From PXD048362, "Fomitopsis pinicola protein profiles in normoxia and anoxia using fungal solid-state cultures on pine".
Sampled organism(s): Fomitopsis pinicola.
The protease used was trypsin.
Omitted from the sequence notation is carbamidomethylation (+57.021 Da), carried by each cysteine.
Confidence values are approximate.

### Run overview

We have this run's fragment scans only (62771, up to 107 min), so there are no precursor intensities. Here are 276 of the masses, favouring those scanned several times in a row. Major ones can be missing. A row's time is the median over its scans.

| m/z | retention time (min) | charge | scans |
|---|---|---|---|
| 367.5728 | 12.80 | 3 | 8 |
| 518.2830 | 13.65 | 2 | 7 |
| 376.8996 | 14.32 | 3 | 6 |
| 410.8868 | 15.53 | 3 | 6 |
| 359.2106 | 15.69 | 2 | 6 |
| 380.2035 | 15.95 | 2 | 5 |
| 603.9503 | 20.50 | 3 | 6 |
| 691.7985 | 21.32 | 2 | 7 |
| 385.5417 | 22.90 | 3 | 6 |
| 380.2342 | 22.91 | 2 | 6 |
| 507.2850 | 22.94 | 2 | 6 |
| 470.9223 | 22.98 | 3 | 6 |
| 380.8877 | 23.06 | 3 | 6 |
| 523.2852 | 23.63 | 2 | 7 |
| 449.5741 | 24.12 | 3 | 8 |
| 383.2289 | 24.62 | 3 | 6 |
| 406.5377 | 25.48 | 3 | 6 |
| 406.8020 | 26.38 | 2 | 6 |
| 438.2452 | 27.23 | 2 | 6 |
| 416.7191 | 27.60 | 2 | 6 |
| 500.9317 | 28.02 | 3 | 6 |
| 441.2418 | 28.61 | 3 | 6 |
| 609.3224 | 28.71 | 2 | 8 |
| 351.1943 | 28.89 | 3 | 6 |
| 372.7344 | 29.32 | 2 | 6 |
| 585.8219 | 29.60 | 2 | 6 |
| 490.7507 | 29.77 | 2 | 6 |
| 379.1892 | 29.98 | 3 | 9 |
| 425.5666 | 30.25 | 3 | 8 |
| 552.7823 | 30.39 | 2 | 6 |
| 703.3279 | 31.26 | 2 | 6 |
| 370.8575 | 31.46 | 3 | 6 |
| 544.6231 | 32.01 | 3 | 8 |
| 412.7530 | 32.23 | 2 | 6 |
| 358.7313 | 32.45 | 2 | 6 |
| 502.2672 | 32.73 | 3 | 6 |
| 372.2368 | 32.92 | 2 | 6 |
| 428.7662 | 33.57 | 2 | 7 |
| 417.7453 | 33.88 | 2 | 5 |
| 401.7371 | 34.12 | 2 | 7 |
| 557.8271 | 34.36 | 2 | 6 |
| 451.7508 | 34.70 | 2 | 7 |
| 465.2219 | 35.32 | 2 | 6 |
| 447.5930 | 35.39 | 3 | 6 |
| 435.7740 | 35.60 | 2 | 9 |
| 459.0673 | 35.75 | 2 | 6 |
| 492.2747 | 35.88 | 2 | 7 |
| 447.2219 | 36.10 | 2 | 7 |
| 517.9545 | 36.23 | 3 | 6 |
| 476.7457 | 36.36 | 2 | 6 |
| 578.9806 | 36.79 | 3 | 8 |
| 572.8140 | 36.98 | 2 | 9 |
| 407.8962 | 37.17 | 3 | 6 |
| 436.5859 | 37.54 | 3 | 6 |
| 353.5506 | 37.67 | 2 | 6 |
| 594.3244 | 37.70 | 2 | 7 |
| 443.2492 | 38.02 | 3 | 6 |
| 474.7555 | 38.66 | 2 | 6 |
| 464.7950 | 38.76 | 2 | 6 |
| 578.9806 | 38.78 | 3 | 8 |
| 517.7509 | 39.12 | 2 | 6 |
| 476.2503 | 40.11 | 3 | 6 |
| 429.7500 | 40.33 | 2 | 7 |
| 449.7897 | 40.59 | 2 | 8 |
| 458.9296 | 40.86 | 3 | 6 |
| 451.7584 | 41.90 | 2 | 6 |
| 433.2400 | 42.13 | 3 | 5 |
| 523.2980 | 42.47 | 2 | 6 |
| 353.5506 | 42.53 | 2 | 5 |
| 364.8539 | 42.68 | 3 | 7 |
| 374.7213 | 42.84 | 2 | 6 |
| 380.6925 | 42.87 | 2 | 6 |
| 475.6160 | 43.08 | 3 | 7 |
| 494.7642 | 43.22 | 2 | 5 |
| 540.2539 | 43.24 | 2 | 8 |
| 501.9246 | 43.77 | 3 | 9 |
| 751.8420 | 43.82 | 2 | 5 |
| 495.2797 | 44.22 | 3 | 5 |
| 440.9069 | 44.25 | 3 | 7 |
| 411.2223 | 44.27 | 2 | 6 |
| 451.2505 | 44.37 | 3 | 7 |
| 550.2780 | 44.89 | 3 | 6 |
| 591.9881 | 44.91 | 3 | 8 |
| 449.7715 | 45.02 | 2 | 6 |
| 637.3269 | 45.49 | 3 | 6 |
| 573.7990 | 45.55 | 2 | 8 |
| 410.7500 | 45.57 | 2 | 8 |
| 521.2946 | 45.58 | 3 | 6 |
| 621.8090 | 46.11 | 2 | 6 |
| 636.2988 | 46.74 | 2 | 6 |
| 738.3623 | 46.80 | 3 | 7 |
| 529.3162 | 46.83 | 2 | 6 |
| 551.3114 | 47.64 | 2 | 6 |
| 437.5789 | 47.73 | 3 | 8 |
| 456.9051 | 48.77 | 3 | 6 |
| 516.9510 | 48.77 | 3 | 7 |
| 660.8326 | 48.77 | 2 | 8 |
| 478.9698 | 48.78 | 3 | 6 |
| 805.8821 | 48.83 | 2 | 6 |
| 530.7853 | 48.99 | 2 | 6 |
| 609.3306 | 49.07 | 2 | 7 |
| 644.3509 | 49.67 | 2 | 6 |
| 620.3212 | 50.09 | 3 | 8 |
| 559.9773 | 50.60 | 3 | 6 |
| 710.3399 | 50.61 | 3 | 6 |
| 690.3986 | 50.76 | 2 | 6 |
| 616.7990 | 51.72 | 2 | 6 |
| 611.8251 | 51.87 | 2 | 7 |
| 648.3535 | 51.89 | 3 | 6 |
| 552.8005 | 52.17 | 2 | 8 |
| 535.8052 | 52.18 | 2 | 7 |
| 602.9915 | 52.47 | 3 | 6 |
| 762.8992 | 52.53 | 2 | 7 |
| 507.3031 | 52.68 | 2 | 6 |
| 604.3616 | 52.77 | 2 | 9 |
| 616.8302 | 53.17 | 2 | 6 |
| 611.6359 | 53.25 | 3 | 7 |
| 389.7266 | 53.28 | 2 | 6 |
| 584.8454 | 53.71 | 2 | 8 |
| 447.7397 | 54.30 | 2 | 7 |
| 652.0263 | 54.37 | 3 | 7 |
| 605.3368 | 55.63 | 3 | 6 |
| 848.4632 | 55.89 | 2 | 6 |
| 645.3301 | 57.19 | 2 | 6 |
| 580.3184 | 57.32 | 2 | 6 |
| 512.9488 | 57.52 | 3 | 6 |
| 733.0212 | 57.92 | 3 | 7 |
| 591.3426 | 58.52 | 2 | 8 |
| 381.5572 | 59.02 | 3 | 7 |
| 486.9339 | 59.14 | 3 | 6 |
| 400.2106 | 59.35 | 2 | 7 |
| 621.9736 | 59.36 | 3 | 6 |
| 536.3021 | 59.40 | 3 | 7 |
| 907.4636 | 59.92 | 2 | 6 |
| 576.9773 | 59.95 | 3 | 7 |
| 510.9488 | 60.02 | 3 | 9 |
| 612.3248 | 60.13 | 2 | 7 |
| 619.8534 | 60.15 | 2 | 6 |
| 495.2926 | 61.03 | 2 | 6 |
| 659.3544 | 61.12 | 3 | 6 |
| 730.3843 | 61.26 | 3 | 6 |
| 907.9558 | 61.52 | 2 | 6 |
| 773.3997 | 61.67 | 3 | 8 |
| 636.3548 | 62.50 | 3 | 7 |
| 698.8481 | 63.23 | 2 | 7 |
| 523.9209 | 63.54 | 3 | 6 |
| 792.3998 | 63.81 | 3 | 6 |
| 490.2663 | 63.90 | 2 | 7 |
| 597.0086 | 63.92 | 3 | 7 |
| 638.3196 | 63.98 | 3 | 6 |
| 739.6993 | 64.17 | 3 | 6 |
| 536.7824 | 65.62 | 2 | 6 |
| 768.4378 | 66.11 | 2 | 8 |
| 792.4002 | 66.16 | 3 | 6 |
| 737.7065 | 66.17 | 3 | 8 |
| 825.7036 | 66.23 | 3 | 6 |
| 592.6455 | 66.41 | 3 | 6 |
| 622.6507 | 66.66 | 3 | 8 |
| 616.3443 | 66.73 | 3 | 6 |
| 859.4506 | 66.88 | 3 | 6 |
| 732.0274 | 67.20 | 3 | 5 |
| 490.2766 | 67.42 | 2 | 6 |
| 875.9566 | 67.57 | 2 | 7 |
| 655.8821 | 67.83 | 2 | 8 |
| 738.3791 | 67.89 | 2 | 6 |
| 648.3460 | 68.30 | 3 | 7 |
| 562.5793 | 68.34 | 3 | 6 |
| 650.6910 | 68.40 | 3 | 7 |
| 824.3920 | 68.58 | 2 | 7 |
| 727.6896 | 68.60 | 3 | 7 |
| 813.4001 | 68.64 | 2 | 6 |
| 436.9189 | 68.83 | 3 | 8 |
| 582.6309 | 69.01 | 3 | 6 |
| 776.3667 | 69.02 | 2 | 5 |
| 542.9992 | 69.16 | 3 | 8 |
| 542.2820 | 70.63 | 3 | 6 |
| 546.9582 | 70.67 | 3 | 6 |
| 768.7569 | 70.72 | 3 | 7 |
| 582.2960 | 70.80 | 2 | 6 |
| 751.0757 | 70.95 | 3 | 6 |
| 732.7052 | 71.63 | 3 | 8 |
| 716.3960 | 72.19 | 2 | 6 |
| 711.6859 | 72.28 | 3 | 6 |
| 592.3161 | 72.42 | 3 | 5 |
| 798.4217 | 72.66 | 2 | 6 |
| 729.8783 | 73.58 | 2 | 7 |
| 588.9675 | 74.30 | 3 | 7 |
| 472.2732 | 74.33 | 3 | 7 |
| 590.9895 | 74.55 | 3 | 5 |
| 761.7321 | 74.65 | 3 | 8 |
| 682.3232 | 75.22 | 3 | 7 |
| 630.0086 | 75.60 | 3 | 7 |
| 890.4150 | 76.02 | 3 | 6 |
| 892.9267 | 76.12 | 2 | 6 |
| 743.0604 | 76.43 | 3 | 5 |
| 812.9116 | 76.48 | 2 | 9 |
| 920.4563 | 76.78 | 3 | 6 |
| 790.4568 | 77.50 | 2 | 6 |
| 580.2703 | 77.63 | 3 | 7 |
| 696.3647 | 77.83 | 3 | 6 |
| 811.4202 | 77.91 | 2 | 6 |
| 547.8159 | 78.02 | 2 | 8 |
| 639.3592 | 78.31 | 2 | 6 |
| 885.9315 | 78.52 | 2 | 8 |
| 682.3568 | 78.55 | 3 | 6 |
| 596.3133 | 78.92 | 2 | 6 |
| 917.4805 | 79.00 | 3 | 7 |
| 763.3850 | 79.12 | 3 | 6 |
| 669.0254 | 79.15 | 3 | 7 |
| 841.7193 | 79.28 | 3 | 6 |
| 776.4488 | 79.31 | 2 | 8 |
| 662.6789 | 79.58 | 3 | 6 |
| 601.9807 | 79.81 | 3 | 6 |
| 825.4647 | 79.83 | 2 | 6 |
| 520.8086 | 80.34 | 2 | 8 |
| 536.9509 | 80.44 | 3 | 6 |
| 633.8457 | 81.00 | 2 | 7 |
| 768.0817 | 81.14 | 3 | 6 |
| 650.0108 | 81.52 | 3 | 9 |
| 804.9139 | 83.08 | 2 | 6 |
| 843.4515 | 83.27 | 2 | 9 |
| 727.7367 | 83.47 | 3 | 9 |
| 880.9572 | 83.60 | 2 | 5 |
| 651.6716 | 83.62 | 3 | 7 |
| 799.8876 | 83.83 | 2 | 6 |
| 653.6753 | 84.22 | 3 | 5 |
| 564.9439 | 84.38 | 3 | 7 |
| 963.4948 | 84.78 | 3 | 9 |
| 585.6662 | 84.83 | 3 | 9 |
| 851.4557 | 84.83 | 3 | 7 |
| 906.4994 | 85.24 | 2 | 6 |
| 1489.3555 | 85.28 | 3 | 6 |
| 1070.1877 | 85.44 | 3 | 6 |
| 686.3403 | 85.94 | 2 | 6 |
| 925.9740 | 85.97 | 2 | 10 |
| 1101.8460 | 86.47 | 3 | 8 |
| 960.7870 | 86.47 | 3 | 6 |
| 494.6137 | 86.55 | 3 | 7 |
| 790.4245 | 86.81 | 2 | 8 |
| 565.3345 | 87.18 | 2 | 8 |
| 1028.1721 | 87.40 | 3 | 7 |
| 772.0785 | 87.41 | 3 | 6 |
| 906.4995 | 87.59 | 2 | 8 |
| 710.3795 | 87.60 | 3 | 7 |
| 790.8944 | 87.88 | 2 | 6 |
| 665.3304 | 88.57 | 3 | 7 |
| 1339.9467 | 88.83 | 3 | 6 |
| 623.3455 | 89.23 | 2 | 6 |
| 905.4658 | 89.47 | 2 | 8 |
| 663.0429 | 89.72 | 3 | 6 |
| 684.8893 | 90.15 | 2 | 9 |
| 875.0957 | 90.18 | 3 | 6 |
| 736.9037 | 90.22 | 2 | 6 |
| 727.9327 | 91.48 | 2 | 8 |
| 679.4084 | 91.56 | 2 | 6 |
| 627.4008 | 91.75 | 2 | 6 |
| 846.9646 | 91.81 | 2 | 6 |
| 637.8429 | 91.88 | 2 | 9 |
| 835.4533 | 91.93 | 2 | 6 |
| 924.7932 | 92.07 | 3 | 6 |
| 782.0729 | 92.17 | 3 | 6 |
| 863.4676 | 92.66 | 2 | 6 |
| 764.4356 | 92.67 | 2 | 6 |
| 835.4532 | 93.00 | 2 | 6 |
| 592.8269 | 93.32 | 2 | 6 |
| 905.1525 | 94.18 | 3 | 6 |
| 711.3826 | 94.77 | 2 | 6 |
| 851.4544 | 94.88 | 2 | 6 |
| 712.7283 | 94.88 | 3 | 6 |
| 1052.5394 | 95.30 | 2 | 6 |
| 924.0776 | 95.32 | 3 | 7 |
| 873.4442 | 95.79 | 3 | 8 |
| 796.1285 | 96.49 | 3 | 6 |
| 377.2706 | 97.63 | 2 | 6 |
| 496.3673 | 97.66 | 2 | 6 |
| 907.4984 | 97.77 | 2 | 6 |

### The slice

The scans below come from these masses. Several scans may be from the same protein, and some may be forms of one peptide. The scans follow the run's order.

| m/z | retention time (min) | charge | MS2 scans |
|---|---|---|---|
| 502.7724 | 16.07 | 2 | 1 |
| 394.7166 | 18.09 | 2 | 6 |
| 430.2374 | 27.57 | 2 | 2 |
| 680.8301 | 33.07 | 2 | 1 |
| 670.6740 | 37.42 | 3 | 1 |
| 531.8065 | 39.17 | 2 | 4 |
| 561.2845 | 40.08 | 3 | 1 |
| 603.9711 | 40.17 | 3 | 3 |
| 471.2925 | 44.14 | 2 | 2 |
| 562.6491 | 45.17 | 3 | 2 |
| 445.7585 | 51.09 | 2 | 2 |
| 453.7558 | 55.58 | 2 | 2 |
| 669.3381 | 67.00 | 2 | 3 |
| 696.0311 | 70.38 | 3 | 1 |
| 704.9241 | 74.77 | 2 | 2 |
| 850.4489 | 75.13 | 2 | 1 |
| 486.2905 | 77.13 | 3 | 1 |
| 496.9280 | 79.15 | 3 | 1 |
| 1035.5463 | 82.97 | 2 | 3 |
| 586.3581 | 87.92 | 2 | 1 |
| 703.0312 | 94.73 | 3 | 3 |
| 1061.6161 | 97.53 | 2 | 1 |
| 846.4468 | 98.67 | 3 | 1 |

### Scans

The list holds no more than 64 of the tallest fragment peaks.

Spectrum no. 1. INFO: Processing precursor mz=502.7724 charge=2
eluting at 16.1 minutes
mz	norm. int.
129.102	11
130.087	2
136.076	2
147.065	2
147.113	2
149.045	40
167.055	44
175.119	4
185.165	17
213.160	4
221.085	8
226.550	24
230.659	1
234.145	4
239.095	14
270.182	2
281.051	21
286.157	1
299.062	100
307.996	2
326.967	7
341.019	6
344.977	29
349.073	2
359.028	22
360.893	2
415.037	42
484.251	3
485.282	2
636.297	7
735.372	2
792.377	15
Plausible peptides:
* VIGVGSNSGSK [fairly confident, 90%]
Peaks accounted for:
| m/z | ion |
|---|---|
| 185.165 | a2 |
| 792.377 | y9 |
| 129.102 | y1-H2O |
| 636.297 | y7 |
| 213.160 | b2 |
| 234.145 | y2 |
| 270.182 | b3 |
| 147.113 | y1 |
| 130.087 | y1-NH3 |
| 735.372 | y8 |

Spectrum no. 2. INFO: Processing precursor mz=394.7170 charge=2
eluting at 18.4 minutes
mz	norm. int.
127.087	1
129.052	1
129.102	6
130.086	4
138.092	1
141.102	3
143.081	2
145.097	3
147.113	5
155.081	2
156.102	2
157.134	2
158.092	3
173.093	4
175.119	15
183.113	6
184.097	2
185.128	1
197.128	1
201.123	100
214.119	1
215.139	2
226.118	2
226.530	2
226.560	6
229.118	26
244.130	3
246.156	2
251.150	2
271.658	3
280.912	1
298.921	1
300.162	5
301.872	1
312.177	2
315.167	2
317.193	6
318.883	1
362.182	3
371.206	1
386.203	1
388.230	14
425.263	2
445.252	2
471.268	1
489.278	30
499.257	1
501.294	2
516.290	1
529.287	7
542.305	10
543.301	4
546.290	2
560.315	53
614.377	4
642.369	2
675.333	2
Plausible peptides:
* DLATAAAR [confident, 99%]
Peaks accounted for:
| m/z | ion |
|---|---|
| 201.123 | a2 |
| 560.315 | y6 |
| 489.278 | y5 |
| 229.118 | b2 |
| 175.119 | y1 |
| 388.230 | y4 |
| 542.305 | y6-H2O |
| 317.193 | y3 |
| 173.093 | int(AT) |
| 244.130 | int(ATA) |
| 145.097 | int(AT-CO) |
| 158.092 | y1-NH3 |
| 271.658 | y6-H2O^2 |
| 226.118 | int(ATA-H2O) |
| 315.167 | int(ATAA) |
| 246.156 | y2 |
| 157.134 | int(LA-CO) |
| 155.081 | int(AT-H2O) |
| 143.081 | int(AA) |
| 371.206 | y4-NH3 |
| 471.268 | y5-H2O |
| 386.203 | prec-NH3^2 |
| 185.128 | int(LA) |
| 214.119 | int(AAA) |

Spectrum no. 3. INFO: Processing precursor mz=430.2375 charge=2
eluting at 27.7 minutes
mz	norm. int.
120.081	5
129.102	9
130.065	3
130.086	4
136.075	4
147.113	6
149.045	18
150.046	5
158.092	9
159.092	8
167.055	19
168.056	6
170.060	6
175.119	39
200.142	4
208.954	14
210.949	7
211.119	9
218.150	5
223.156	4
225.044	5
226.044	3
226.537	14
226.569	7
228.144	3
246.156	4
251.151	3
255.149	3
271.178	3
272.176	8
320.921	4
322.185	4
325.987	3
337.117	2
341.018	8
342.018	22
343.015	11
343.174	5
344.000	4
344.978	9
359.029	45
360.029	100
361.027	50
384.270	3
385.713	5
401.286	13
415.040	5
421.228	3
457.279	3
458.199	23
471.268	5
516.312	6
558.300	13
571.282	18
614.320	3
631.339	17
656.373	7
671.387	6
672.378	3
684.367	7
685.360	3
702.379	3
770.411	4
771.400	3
Plausible peptides: unknown

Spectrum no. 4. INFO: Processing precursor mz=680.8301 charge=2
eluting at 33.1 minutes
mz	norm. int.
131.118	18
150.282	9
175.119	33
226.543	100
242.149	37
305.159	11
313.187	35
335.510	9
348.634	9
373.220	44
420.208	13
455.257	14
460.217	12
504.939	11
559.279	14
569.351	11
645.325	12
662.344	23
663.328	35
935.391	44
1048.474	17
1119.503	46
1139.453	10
Plausible peptides:
* LQAICTDADPTR [confident, 99%]
Peaks accounted for:
| m/z | ion |
|---|---|
| 1119.503 | y10 |
| 935.391 | y8 |
| 373.220 | y3 |
| 242.149 | b2 |
| 313.187 | b3 |
| 175.119 | y1 |
| 1048.474 | y9 |
| 559.279 | y5 |

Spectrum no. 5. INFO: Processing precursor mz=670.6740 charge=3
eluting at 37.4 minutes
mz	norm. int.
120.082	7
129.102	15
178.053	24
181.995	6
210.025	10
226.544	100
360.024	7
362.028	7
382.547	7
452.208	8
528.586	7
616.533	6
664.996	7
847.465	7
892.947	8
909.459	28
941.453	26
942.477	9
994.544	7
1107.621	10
Plausible peptides:
* KPGM(ox)SRDDLFSTNASVIR [fairly confident, 90%]
Peaks accounted for:
| m/z | ion |
|---|---|
| 909.459 | b17-H2O^2 |
| 941.453 | y17^2 |
| 1107.621 | y10 |
| 892.947 | y16^2 |
| 452.208 | b8^2 |
| 994.544 | y9 |
| 664.996 | prec-NH3^3 |
| 847.465 | y8 |
| 120.082 | imm(F) |

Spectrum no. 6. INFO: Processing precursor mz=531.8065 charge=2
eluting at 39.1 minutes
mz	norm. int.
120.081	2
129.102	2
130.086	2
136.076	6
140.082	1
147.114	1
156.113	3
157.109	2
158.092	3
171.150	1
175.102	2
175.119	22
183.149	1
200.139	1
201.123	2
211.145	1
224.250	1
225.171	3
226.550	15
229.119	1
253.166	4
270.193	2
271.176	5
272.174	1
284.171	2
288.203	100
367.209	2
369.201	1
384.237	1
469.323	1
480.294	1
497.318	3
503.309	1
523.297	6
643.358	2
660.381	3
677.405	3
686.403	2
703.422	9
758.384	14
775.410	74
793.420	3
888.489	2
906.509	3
Plausible peptides:
* RLNLYDIR [confident, 99%]
Peaks accounted for:
| m/z | ion |
|---|---|
| 288.203 | y2 |
| 775.410 | b6 |
| 175.119 | y1 |
| 758.384 | b6-NH3 |
| 523.297 | prec-NH3^2 |
| 136.076 | imm(Y) |
| 271.176 | y2-NH3 |
| 253.166 | b2-NH3 |
| 158.092 | y1-NH3 |
| 660.381 | b5 |
| 906.509 | y7 |
| 793.420 | y6 |
| 497.318 | b4 |
| 270.193 | b2 |
| 888.489 | b7 |
| 201.123 | int(DI-CO) |
| 643.358 | b5-NH3 |
| 157.109 | y1-H2O |
| 367.209 | b3-NH3 |
| 469.323 | a4 |
| 480.294 | b4-NH3 |
| 384.237 | b3 |
| 229.119 | int(DI) |

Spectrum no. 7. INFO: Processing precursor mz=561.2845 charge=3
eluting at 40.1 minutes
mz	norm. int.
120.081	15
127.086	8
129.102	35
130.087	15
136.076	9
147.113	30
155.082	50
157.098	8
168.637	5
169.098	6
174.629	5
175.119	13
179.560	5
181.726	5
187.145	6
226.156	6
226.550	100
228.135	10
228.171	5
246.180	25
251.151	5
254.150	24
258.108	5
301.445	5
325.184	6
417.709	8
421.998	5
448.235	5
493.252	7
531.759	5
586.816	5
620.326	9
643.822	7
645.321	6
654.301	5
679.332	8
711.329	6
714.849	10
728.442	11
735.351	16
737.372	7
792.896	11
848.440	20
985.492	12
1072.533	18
Plausible peptides:
* PGVAADVSHIDSASEVK [confident, 99%]
Peaks accounted for:
| m/z | ion |
|---|---|
| 155.082 | b2 |
| 129.102 | y1-H2O |
| 147.113 | y1 |
| 246.180 | y2 |
| 254.150 | b3 |
| 848.440 | y8 |
| 1072.533 | y10 |
| 735.351 | y7 |
| 130.087 | y1-NH3 |
| 985.492 | y9 |
| 792.896 | y16^2 |
| 714.849 | y14^2 |
| 228.135 | int(GVA) |
| 620.326 | y6 |
| 417.709 | b9^2 |
| 127.086 | a2 |
| 679.332 | y13^2 |
| 157.098 | int(GV) |
| 643.822 | y12^2 |
| 493.252 | y9^2 |
| 325.184 | b4 |
| 226.156 | a3 |
| 531.759 | b11^2 |
| 251.151 | int(HI) |
| 258.108 | int(AAD) |
| 228.171 | y2-H2O |

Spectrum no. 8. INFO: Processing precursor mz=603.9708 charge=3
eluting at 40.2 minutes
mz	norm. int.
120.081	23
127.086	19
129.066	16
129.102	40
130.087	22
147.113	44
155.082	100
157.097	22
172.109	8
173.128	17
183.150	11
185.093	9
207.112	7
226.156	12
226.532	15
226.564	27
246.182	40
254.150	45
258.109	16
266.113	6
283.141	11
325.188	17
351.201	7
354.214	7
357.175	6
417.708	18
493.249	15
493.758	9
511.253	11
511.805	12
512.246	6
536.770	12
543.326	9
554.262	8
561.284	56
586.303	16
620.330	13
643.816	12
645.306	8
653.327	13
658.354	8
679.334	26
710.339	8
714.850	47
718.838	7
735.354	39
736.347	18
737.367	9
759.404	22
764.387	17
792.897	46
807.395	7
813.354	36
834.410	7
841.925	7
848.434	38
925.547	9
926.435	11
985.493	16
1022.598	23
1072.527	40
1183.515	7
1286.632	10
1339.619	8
Relative to scan 7, the neutral mass is about 128.06 Da heavier. The peaks in common include that scan's y8, y9, y9^2, y10, y12^2, y13^2, y14^2 and y16^2. Shifted by that mass: that scan's b2 to 283.141 (b4 here).
Plausible peptides:
* GAPGVAADVSHIDSASEVK [confident, 99%]
Peaks accounted for:
| m/z | ion |
|---|---|
| 561.284 | y17^3 |
| 714.850 | y14^2 |
| 792.897 | y16^2 |
| 254.150 | int(PGV) |
| 147.113 | y1 |
| 246.182 | y2 |
| 1072.527 | y10 |
| 129.102 | y1-H2O |
| 735.354 | y7 |
| 848.434 | y8 |
| 679.334 | y13^2 |
| 130.087 | y1-NH3 |
| 764.387 | y15^2 |
| 325.188 | int(APGV) |
| 985.493 | y9 |
| 129.066 | b2 |
| 258.109 | int(AAD) |
| 586.303 | y11^2 |
| 493.249 | y9^2 |
| 620.330 | y6 |
| 643.816 | y12^2 |
| 536.770 | y10^2 |
| 511.253 | int(PGVAAD) |
| 283.141 | b4 |
| 1286.632 | y12 |
| 807.395 | b10-H2O |
| 357.175 | int(VAAD) |

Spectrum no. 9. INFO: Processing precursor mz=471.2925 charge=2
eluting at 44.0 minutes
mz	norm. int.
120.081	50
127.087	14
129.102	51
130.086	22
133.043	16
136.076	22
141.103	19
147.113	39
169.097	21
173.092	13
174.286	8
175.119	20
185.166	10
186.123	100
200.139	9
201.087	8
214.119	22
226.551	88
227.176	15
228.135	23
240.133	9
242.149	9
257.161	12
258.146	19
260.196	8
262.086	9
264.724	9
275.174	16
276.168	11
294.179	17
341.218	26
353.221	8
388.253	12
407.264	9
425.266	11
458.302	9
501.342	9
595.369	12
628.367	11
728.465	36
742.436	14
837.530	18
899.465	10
Plausible peptides:
* NVNLLLQK [confident, 98%]
Peaks accounted for:
| m/z | ion |
|---|---|
| 186.123 | a2 |
| 129.102 | y1-H2O |
| 147.113 | y1 |
| 728.465 | y6 |
| 341.218 | int(NLL) |
| 130.086 | y1-NH3 |
| 214.119 | b2 |
| 258.146 | y2-NH3 |
| 275.174 | y2 |
| 388.253 | y3 |
| 257.161 | y2-H2O |
| 501.342 | y4 |

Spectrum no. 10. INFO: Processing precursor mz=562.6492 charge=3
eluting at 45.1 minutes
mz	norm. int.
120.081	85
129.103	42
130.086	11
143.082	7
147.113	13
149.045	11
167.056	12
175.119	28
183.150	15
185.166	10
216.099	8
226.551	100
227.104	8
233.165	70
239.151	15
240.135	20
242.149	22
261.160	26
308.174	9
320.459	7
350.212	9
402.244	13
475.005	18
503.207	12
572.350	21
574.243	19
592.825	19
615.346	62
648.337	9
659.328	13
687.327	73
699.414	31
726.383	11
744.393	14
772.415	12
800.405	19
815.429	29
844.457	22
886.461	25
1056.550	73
Plausible peptides:
* LFLQKPDGSQGLVQR [confident, 99%]
Peaks accounted for:
| m/z | ion |
|---|---|
| 120.081 | imm(F) |
| 1056.550 | y10 |
| 233.165 | a2 |
| 175.119 | y1 |
| 261.160 | b2 |
| 844.457 | y8 |
| 572.350 | y5 |
| 592.825 | y11^2 |
| 402.244 | y3 |
| 648.337 | y12-NH3^2 |
Probably mixed in: RACDAIIAAEPEITR, 3+, precursor 562.63. Ions: b5 574.243, y5 615.346, b6 687.327, y6 744.393, b7 800.405, y7 815.429, y8 886.461

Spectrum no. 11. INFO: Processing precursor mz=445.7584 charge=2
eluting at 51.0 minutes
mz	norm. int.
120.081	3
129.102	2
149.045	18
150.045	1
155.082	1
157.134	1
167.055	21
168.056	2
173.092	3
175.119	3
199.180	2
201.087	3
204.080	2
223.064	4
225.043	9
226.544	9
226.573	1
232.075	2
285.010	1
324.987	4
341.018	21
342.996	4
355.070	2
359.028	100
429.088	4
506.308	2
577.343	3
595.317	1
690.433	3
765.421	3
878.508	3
Plausible peptides:
* AELAFIAR [fairly confident, 90%]
Peaks accounted for:
| m/z | ion |
|---|---|
| 577.343 | y5 |
| 201.087 | b2 |
| 173.092 | a2 |
| 120.081 | imm(F) |
| 690.433 | y6 |
| 175.119 | y1 |
| 506.308 | y4 |

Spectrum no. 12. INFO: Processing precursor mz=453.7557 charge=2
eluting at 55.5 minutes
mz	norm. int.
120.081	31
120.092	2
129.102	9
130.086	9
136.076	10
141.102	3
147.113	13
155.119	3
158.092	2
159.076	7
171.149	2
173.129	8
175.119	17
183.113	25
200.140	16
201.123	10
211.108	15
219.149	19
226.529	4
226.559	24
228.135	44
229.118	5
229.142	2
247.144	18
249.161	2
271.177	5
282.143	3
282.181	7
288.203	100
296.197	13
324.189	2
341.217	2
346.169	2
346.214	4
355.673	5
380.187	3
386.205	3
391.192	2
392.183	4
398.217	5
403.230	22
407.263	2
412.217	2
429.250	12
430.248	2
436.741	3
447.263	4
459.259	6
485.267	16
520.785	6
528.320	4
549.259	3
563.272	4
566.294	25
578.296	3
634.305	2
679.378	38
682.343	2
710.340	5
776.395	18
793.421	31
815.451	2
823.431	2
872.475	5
Compared with scan 6, the neutral mass is about 156.10 Da lighter. Shared peaks include scan 6's y1, y2 and y6. Moved by the same mass: scan 6's b3 to 228.135 (b2 here), b4 to 341.217 (b3 here).
Plausible peptides:
* LNLYDIR [confident, 99%]
Peaks accounted for:
| m/z | ion |
|---|---|
| 288.203 | y2 |
| 228.135 | b2 |
| 679.378 | y5 |
| 793.421 | y6 |
| 566.294 | y4 |
| 403.230 | y3 |
| 776.395 | y6-NH3 |
| 175.119 | y1 |
| 200.140 | a2 |
| 211.108 | b2-NH3 |
| 136.076 | imm(Y) |
| 201.123 | int(DI-CO) |
| 271.177 | y2-NH3 |
| 229.118 | int(DI) |
| 392.183 | int(LYD) |
| 386.205 | y3-NH3 |
| 341.217 | b3 |
| 158.092 | y1-NH3 |
| 324.189 | b3-NH3 |

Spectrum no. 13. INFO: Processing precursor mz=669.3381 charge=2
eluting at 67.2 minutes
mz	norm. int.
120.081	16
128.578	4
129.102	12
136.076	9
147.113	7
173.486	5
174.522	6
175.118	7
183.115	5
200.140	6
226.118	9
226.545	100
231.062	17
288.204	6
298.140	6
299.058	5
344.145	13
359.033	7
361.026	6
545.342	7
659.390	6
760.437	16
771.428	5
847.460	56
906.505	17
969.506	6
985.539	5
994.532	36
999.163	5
Plausible peptides:
* DDLFSTNASVIR [confident, 99%]
Peaks accounted for:
| m/z | ion |
|---|---|
| 847.460 | y8 |
| 994.532 | y9 |
| 231.062 | b2 |
| 120.081 | imm(F) |
| 760.437 | y7 |
| 344.145 | b3 |
| 175.118 | y1 |
| 545.342 | y5 |
| 288.204 | y2 |
| 659.390 | y6 |

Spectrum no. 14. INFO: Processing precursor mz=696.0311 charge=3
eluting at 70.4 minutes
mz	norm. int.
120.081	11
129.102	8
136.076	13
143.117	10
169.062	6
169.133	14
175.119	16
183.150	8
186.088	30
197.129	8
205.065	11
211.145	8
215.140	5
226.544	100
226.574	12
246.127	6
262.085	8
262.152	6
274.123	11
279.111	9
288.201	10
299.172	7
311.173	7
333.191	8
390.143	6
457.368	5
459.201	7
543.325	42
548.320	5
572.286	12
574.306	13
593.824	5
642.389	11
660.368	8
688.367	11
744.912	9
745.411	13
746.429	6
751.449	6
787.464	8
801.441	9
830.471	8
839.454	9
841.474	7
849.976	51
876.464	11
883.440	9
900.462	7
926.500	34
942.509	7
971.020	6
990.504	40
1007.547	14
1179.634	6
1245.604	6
Plausible peptides:
* ANICIITNPVNSM(ox)VPIASR [confident, 99%]
Peaks accounted for:
| m/z | ion |
|---|---|
| 543.325 | y5 |
| 990.504 | y9 |
| 926.500 | y9-CH4SO |
| 186.088 | b2 |
| 175.119 | y1 |
| 572.286 | b5 |
| 876.464 | y8 |
| 642.389 | y6 |
| 883.440 | b8-NH3 |
| 333.191 | y3 |
| 311.173 | int(NPV) |
| 299.172 | b3 |
| 459.201 | b4 |
| 900.462 | b8 |
| 169.062 | b2-NH3 |
| 262.152 | y2 |

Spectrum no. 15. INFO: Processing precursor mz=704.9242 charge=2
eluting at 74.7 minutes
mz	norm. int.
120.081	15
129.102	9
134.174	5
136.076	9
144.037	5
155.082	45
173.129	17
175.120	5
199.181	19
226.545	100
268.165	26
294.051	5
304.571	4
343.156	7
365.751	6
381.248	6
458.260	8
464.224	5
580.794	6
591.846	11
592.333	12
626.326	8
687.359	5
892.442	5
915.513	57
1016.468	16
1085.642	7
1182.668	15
Plausible peptides:
* ILPGLPLSEASAIK [fairly confident, 90%]
Peaks accounted for:
| m/z | ion |
|---|---|
| 915.513 | y9 |
| 268.165 | int(LPG) |
| 199.181 | a2 |
| 1182.668 | y12 |
| 591.846 | y12^2 |
| 129.102 | y1-H2O |
| 458.260 | y9^2 |
| 381.248 | b4 |
| 687.359 | y7-H2O |

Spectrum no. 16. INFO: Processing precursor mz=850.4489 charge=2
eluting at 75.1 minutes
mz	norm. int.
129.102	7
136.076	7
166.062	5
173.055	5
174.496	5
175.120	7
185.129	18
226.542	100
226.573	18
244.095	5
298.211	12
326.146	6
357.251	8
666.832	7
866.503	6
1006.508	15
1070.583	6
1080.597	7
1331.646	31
Plausible peptides:
* IALAPNNPSAWNYLR [fairly confident, 90%]
Peaks accounted for:
| m/z | ion |
|---|---|
| 1331.646 | y11 |
| 185.129 | b2 |
| 1006.508 | y8 |
| 298.211 | b3 |
| 136.076 | imm(Y) |
| 175.120 | y1 |
| 326.146 | int(PNN) |

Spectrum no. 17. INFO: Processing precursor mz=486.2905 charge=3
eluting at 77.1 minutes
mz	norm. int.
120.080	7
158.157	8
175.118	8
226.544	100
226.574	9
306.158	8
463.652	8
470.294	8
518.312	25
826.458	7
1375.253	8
Plausible peptides:
* KDLIINEILVMR [fairly confident, 90%]
Peaks accounted for:
| m/z | ion |
|---|---|
| 518.312 | y4 |
| 470.294 | b4 |
| 306.158 | y2 |
| 175.118 | y1 |
| 826.458 | b7 |

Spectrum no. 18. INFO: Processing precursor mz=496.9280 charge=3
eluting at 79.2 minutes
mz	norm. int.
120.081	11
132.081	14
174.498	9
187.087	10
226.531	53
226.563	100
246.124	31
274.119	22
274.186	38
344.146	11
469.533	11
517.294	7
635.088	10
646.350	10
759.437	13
Plausible peptides:
* SWVEDLLEKDVR [fairly confident, 90%]
Peaks accounted for:
| m/z | ion |
|---|---|
| 274.186 | y2 |
| 246.124 | a2 |
| 274.119 | b2 |
| 759.437 | y6 |
| 344.146 | int(VED) |
| 646.350 | y5 |

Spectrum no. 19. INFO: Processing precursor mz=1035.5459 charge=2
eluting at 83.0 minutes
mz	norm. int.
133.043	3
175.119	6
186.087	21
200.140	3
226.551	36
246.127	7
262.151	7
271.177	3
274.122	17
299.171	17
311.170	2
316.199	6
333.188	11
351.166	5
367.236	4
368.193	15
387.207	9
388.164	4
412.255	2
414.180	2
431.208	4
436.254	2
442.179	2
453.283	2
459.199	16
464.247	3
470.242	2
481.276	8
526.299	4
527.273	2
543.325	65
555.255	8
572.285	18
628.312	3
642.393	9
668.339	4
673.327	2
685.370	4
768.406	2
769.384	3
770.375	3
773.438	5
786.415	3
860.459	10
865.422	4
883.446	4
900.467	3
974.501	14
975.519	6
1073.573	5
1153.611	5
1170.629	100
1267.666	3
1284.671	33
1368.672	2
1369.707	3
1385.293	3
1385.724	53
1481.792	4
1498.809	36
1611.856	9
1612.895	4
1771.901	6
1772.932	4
Against scan 14, this peptide measures about 15.99 Da lighter. Recurring here: scan 14's b4, b5, b8, y1, y2, y3, y5 and y6. Shifted by that mass: that scan's y8 to 860.459, y9 to 974.501.
Plausible peptides:
* ANICIITNPVNSMVPIASR [confident, 99%]
Peaks accounted for:
| m/z | ion |
|---|---|
| 1170.629 | y11 |
| 543.325 | y5 |
| 1385.724 | y13 |
| 1498.809 | y14 |
| 1284.671 | y12 |
| 186.087 | b2 |
| 572.285 | b5 |
| 274.122 | int(IC) |
| 299.171 | b3 |
| 459.199 | b4 |
| 974.501 | y9 |
| 333.188 | y3 |
| 860.459 | y8 |
| 642.393 | y6 |
| 387.207 | int(ICI) |
| 555.255 | b5-NH3 |
| 262.151 | y2 |
| 246.127 | int(IC-CO) |
| 1771.901 | y16 |
| 175.119 | y1 |
| 1153.611 | y11-NH3 |
| 773.438 | y7 |
| 1073.573 | y10 |
| 668.339 | b6-NH3 |
| 883.446 | b8-NH3 |
| 388.164 | int(NIC) |
| 431.208 | a4 |
| 526.299 | y5-NH3 |
| 685.370 | b6 |
| 1481.792 | y14-NH3 |
| 900.467 | b8 |
| 628.312 | int(PVNSMV) |
| 271.177 | a3 |
| 133.043 | imm(C(cam)) |
| 769.384 | b7-NH3 |
| 786.415 | b7 |
| 311.170 | int(NPV) |
| 442.179 | b4-NH3 |
| 768.406 | b7-H2O |

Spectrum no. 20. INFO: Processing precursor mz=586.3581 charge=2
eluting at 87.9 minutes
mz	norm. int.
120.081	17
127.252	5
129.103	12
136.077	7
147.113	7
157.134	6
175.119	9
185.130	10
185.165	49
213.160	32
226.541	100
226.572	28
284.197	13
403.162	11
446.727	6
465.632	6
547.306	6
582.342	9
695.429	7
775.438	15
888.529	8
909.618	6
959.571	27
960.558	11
Plausible peptides:
* VLALTWDIIK [fairly confident, 90%]
Peaks accounted for:
| m/z | ion |
|---|---|
| 185.165 | a2 |
| 213.160 | b2 |
| 959.571 | y8 |
| 775.438 | y6 |
| 284.197 | b3 |
| 129.103 | y1-H2O |
| 403.162 | int(TWD) |
| 888.529 | y7 |
| 147.113 | y1 |

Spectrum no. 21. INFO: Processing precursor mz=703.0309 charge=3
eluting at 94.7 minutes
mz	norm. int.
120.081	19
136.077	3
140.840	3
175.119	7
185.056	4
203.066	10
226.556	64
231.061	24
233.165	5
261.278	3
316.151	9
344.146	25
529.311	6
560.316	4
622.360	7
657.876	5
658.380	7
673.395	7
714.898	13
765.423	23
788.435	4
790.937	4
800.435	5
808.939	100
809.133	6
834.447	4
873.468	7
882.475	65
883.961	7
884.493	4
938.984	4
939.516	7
Compared with scan 13, the neutral mass is about 769.41 Da heavier. Shared peaks include scan 13's b2, b3 and y1.
Plausible peptides:
* DDLFSTNASVIRDLATAAAR [confident, 99%]
Peaks accounted for:
| m/z | ion |
|---|---|
| 808.939 | y16^2 |
| 882.475 | y17^2 |
| 344.146 | b3 |
| 231.061 | b2 |
| 765.423 | y15^2 |
| 120.081 | imm(F) |
| 714.898 | y14^2 |
| 203.066 | a2 |
| 316.151 | a3 |
| 622.360 | y12^2 |
| 673.395 | y7 |
| 658.380 | y13^2 iso1 |
| 175.119 | y1 |
| 873.468 | y17-H2O^2 |
| 529.311 | y10^2 |
| 657.876 | y13^2 |
| 560.316 | y6 |

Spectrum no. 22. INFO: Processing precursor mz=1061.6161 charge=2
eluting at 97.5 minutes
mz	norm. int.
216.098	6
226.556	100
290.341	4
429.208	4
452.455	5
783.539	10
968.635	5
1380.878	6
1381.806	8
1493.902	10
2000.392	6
Plausible peptides:
* NTNVTVLGAGGGIGQPLSLLLK [tentative, 60%]
Peaks accounted for:
| m/z | ion |
|---|---|
| 783.539 | y7 |
| 1493.902 | y16 |
| 216.098 | b2 |
| 429.208 | b4 |

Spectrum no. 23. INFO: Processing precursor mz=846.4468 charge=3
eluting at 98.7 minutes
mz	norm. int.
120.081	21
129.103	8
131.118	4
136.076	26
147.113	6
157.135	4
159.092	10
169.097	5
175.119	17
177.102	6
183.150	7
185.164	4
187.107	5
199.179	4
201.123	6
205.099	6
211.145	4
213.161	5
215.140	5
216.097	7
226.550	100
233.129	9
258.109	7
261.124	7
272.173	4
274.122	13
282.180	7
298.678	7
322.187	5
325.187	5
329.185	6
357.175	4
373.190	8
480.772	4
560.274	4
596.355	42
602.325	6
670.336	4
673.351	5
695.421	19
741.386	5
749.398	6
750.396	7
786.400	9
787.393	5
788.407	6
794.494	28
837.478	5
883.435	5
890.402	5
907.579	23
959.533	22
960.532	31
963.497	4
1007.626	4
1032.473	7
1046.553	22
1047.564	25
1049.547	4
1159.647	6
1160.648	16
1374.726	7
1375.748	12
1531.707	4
Plausible peptides:
* GFEADQLEAALEGAEVIVVPAGVPR [fairly confident, 90%]
Peaks accounted for:
| m/z | ion |
|---|---|
| 596.355 | y6 |
| 794.494 | y8 |
| 907.579 | y9 |
| 120.081 | imm(F) |
| 695.421 | y7 |
| 175.119 | y1 |
| 1375.748 | y14-NH3 |
| 298.678 | y6^2 |
| 258.109 | int(EGA) |
| 1032.473 | b10 |
| 205.099 | b2 |
| 177.102 | a2 |
| 325.187 | int(VPAG) |
| 890.402 | b8 |
| 272.173 | y2 |
| 1531.707 | b15 |

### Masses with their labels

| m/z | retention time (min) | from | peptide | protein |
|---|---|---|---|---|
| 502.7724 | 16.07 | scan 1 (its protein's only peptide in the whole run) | VIGVGSNSGSK | Glutamine amidotransferase domain-containing protein (S8EI55) (rests on one peptide) |
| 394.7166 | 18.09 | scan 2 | DLATAAAR | malate dehydrogenase (S8DUW8) |
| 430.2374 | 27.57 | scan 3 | not assigned | - |
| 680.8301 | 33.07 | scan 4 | LQAICTDADPTR | non-specific serine/threonine protein kinase (A0A165LZF2) |
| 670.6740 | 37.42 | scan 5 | KPGM(ox)SRDDLFSTNASVIR | malate dehydrogenase (S8DUW8) |
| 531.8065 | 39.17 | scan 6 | RLNLYDIR | malate dehydrogenase (S8DUW8) |
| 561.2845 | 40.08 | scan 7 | PGVAADVSHIDSASEVK | malate dehydrogenase (S8DUW8) |
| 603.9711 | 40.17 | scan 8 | GAPGVAADVSHIDSASEVK | malate dehydrogenase (S8DUW8) |
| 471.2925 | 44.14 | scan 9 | NVNLLLQK | AP complex subunit beta (S8FCD4) |
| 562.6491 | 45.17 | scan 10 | LFLQKPDGSQGLVQR | AP complex subunit beta (S8FCD4) |
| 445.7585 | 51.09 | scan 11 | AELAFIAR | Protein farnesyltransferase/geranylgeranyltransferase type-1 subunit alpha (S8FV12) |
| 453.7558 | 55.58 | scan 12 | LNLYDIR | malate dehydrogenase (S8DUW8) |
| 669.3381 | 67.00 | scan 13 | DDLFSTNASVIR | malate dehydrogenase (S8DUW8) |
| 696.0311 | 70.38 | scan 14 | ANICIITNPVNSM(ox)VPIASR | malate dehydrogenase (S8DUW8) |
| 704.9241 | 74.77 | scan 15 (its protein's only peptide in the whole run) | ILPGLPLSEASAIK | Amidohydrolase-related domain-containing protein (S8FFQ5) (rests on one peptide) |
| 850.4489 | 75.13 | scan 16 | IALAPNNPSAWNYLR | Protein farnesyltransferase/geranylgeranyltransferase type-1 subunit alpha (S8FV12) |
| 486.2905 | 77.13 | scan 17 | KDLIINEILVMR | non-specific serine/threonine protein kinase (A0A165LZF2) |
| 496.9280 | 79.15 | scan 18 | SWVEDLLEKDVR | Protein farnesyltransferase/geranylgeranyltransferase type-1 subunit alpha (S8FV12) |
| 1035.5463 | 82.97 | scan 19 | ANICIITNPVNSMVPIASR | malate dehydrogenase (S8DUW8) |
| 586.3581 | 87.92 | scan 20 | VLALTWDIIK | Protein farnesyltransferase/geranylgeranyltransferase type-1 subunit alpha (S8FV12) |
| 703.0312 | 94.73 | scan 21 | DDLFSTNASVIRDLATAAAR | malate dehydrogenase (S8DUW8) |
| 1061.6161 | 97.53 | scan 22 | NTNVTVLGAGGGIGQPLSLLLK (uncertain) | malate dehydrogenase (S8DUW8), if the peptide is right |
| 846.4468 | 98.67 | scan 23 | GFEADQLEAALEGAEVIVVPAGVPR | malate dehydrogenase (S8DUW8) |

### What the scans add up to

- Scans 2, 5, 6, 7, 8, 12, 13, 14, 19, 21 and 23: 10 peptides of malate dehydrogenase (FOMPIDRAFT_1152597, S8DUW8, Fomitopsis schrenkii). These scans cover residues 51-128 and 133-151 of its 336 residues. Scan 22 may belong here too.
- Scans 4 and 17: 2 peptides of non-specific serine/threonine protein kinase (DAEQUDRAFT_563047, A0A165LZF2, Daedalea quercina). These scans cover residues 507-518 and 559-570 of its 794 residues.
- Scans 9 and 10: 2 peptides of AP complex subunit beta (FOMPIDRAFT_150931, S8FCD4, Fomitopsis schrenkii). These scans cover residues 306-313 and 492-506 of its 728 residues.
- Scans 11, 16, 18 and 20: 4 peptides of Protein farnesyltransferase/geranylgeranyltransferase type-1 subunit alpha (FOMPIDRAFT_1029409, S8FV12, Fomitopsis schrenkii). These scans cover residues 61-70, 132-139, 175-186 and 225-239 of its 340 residues.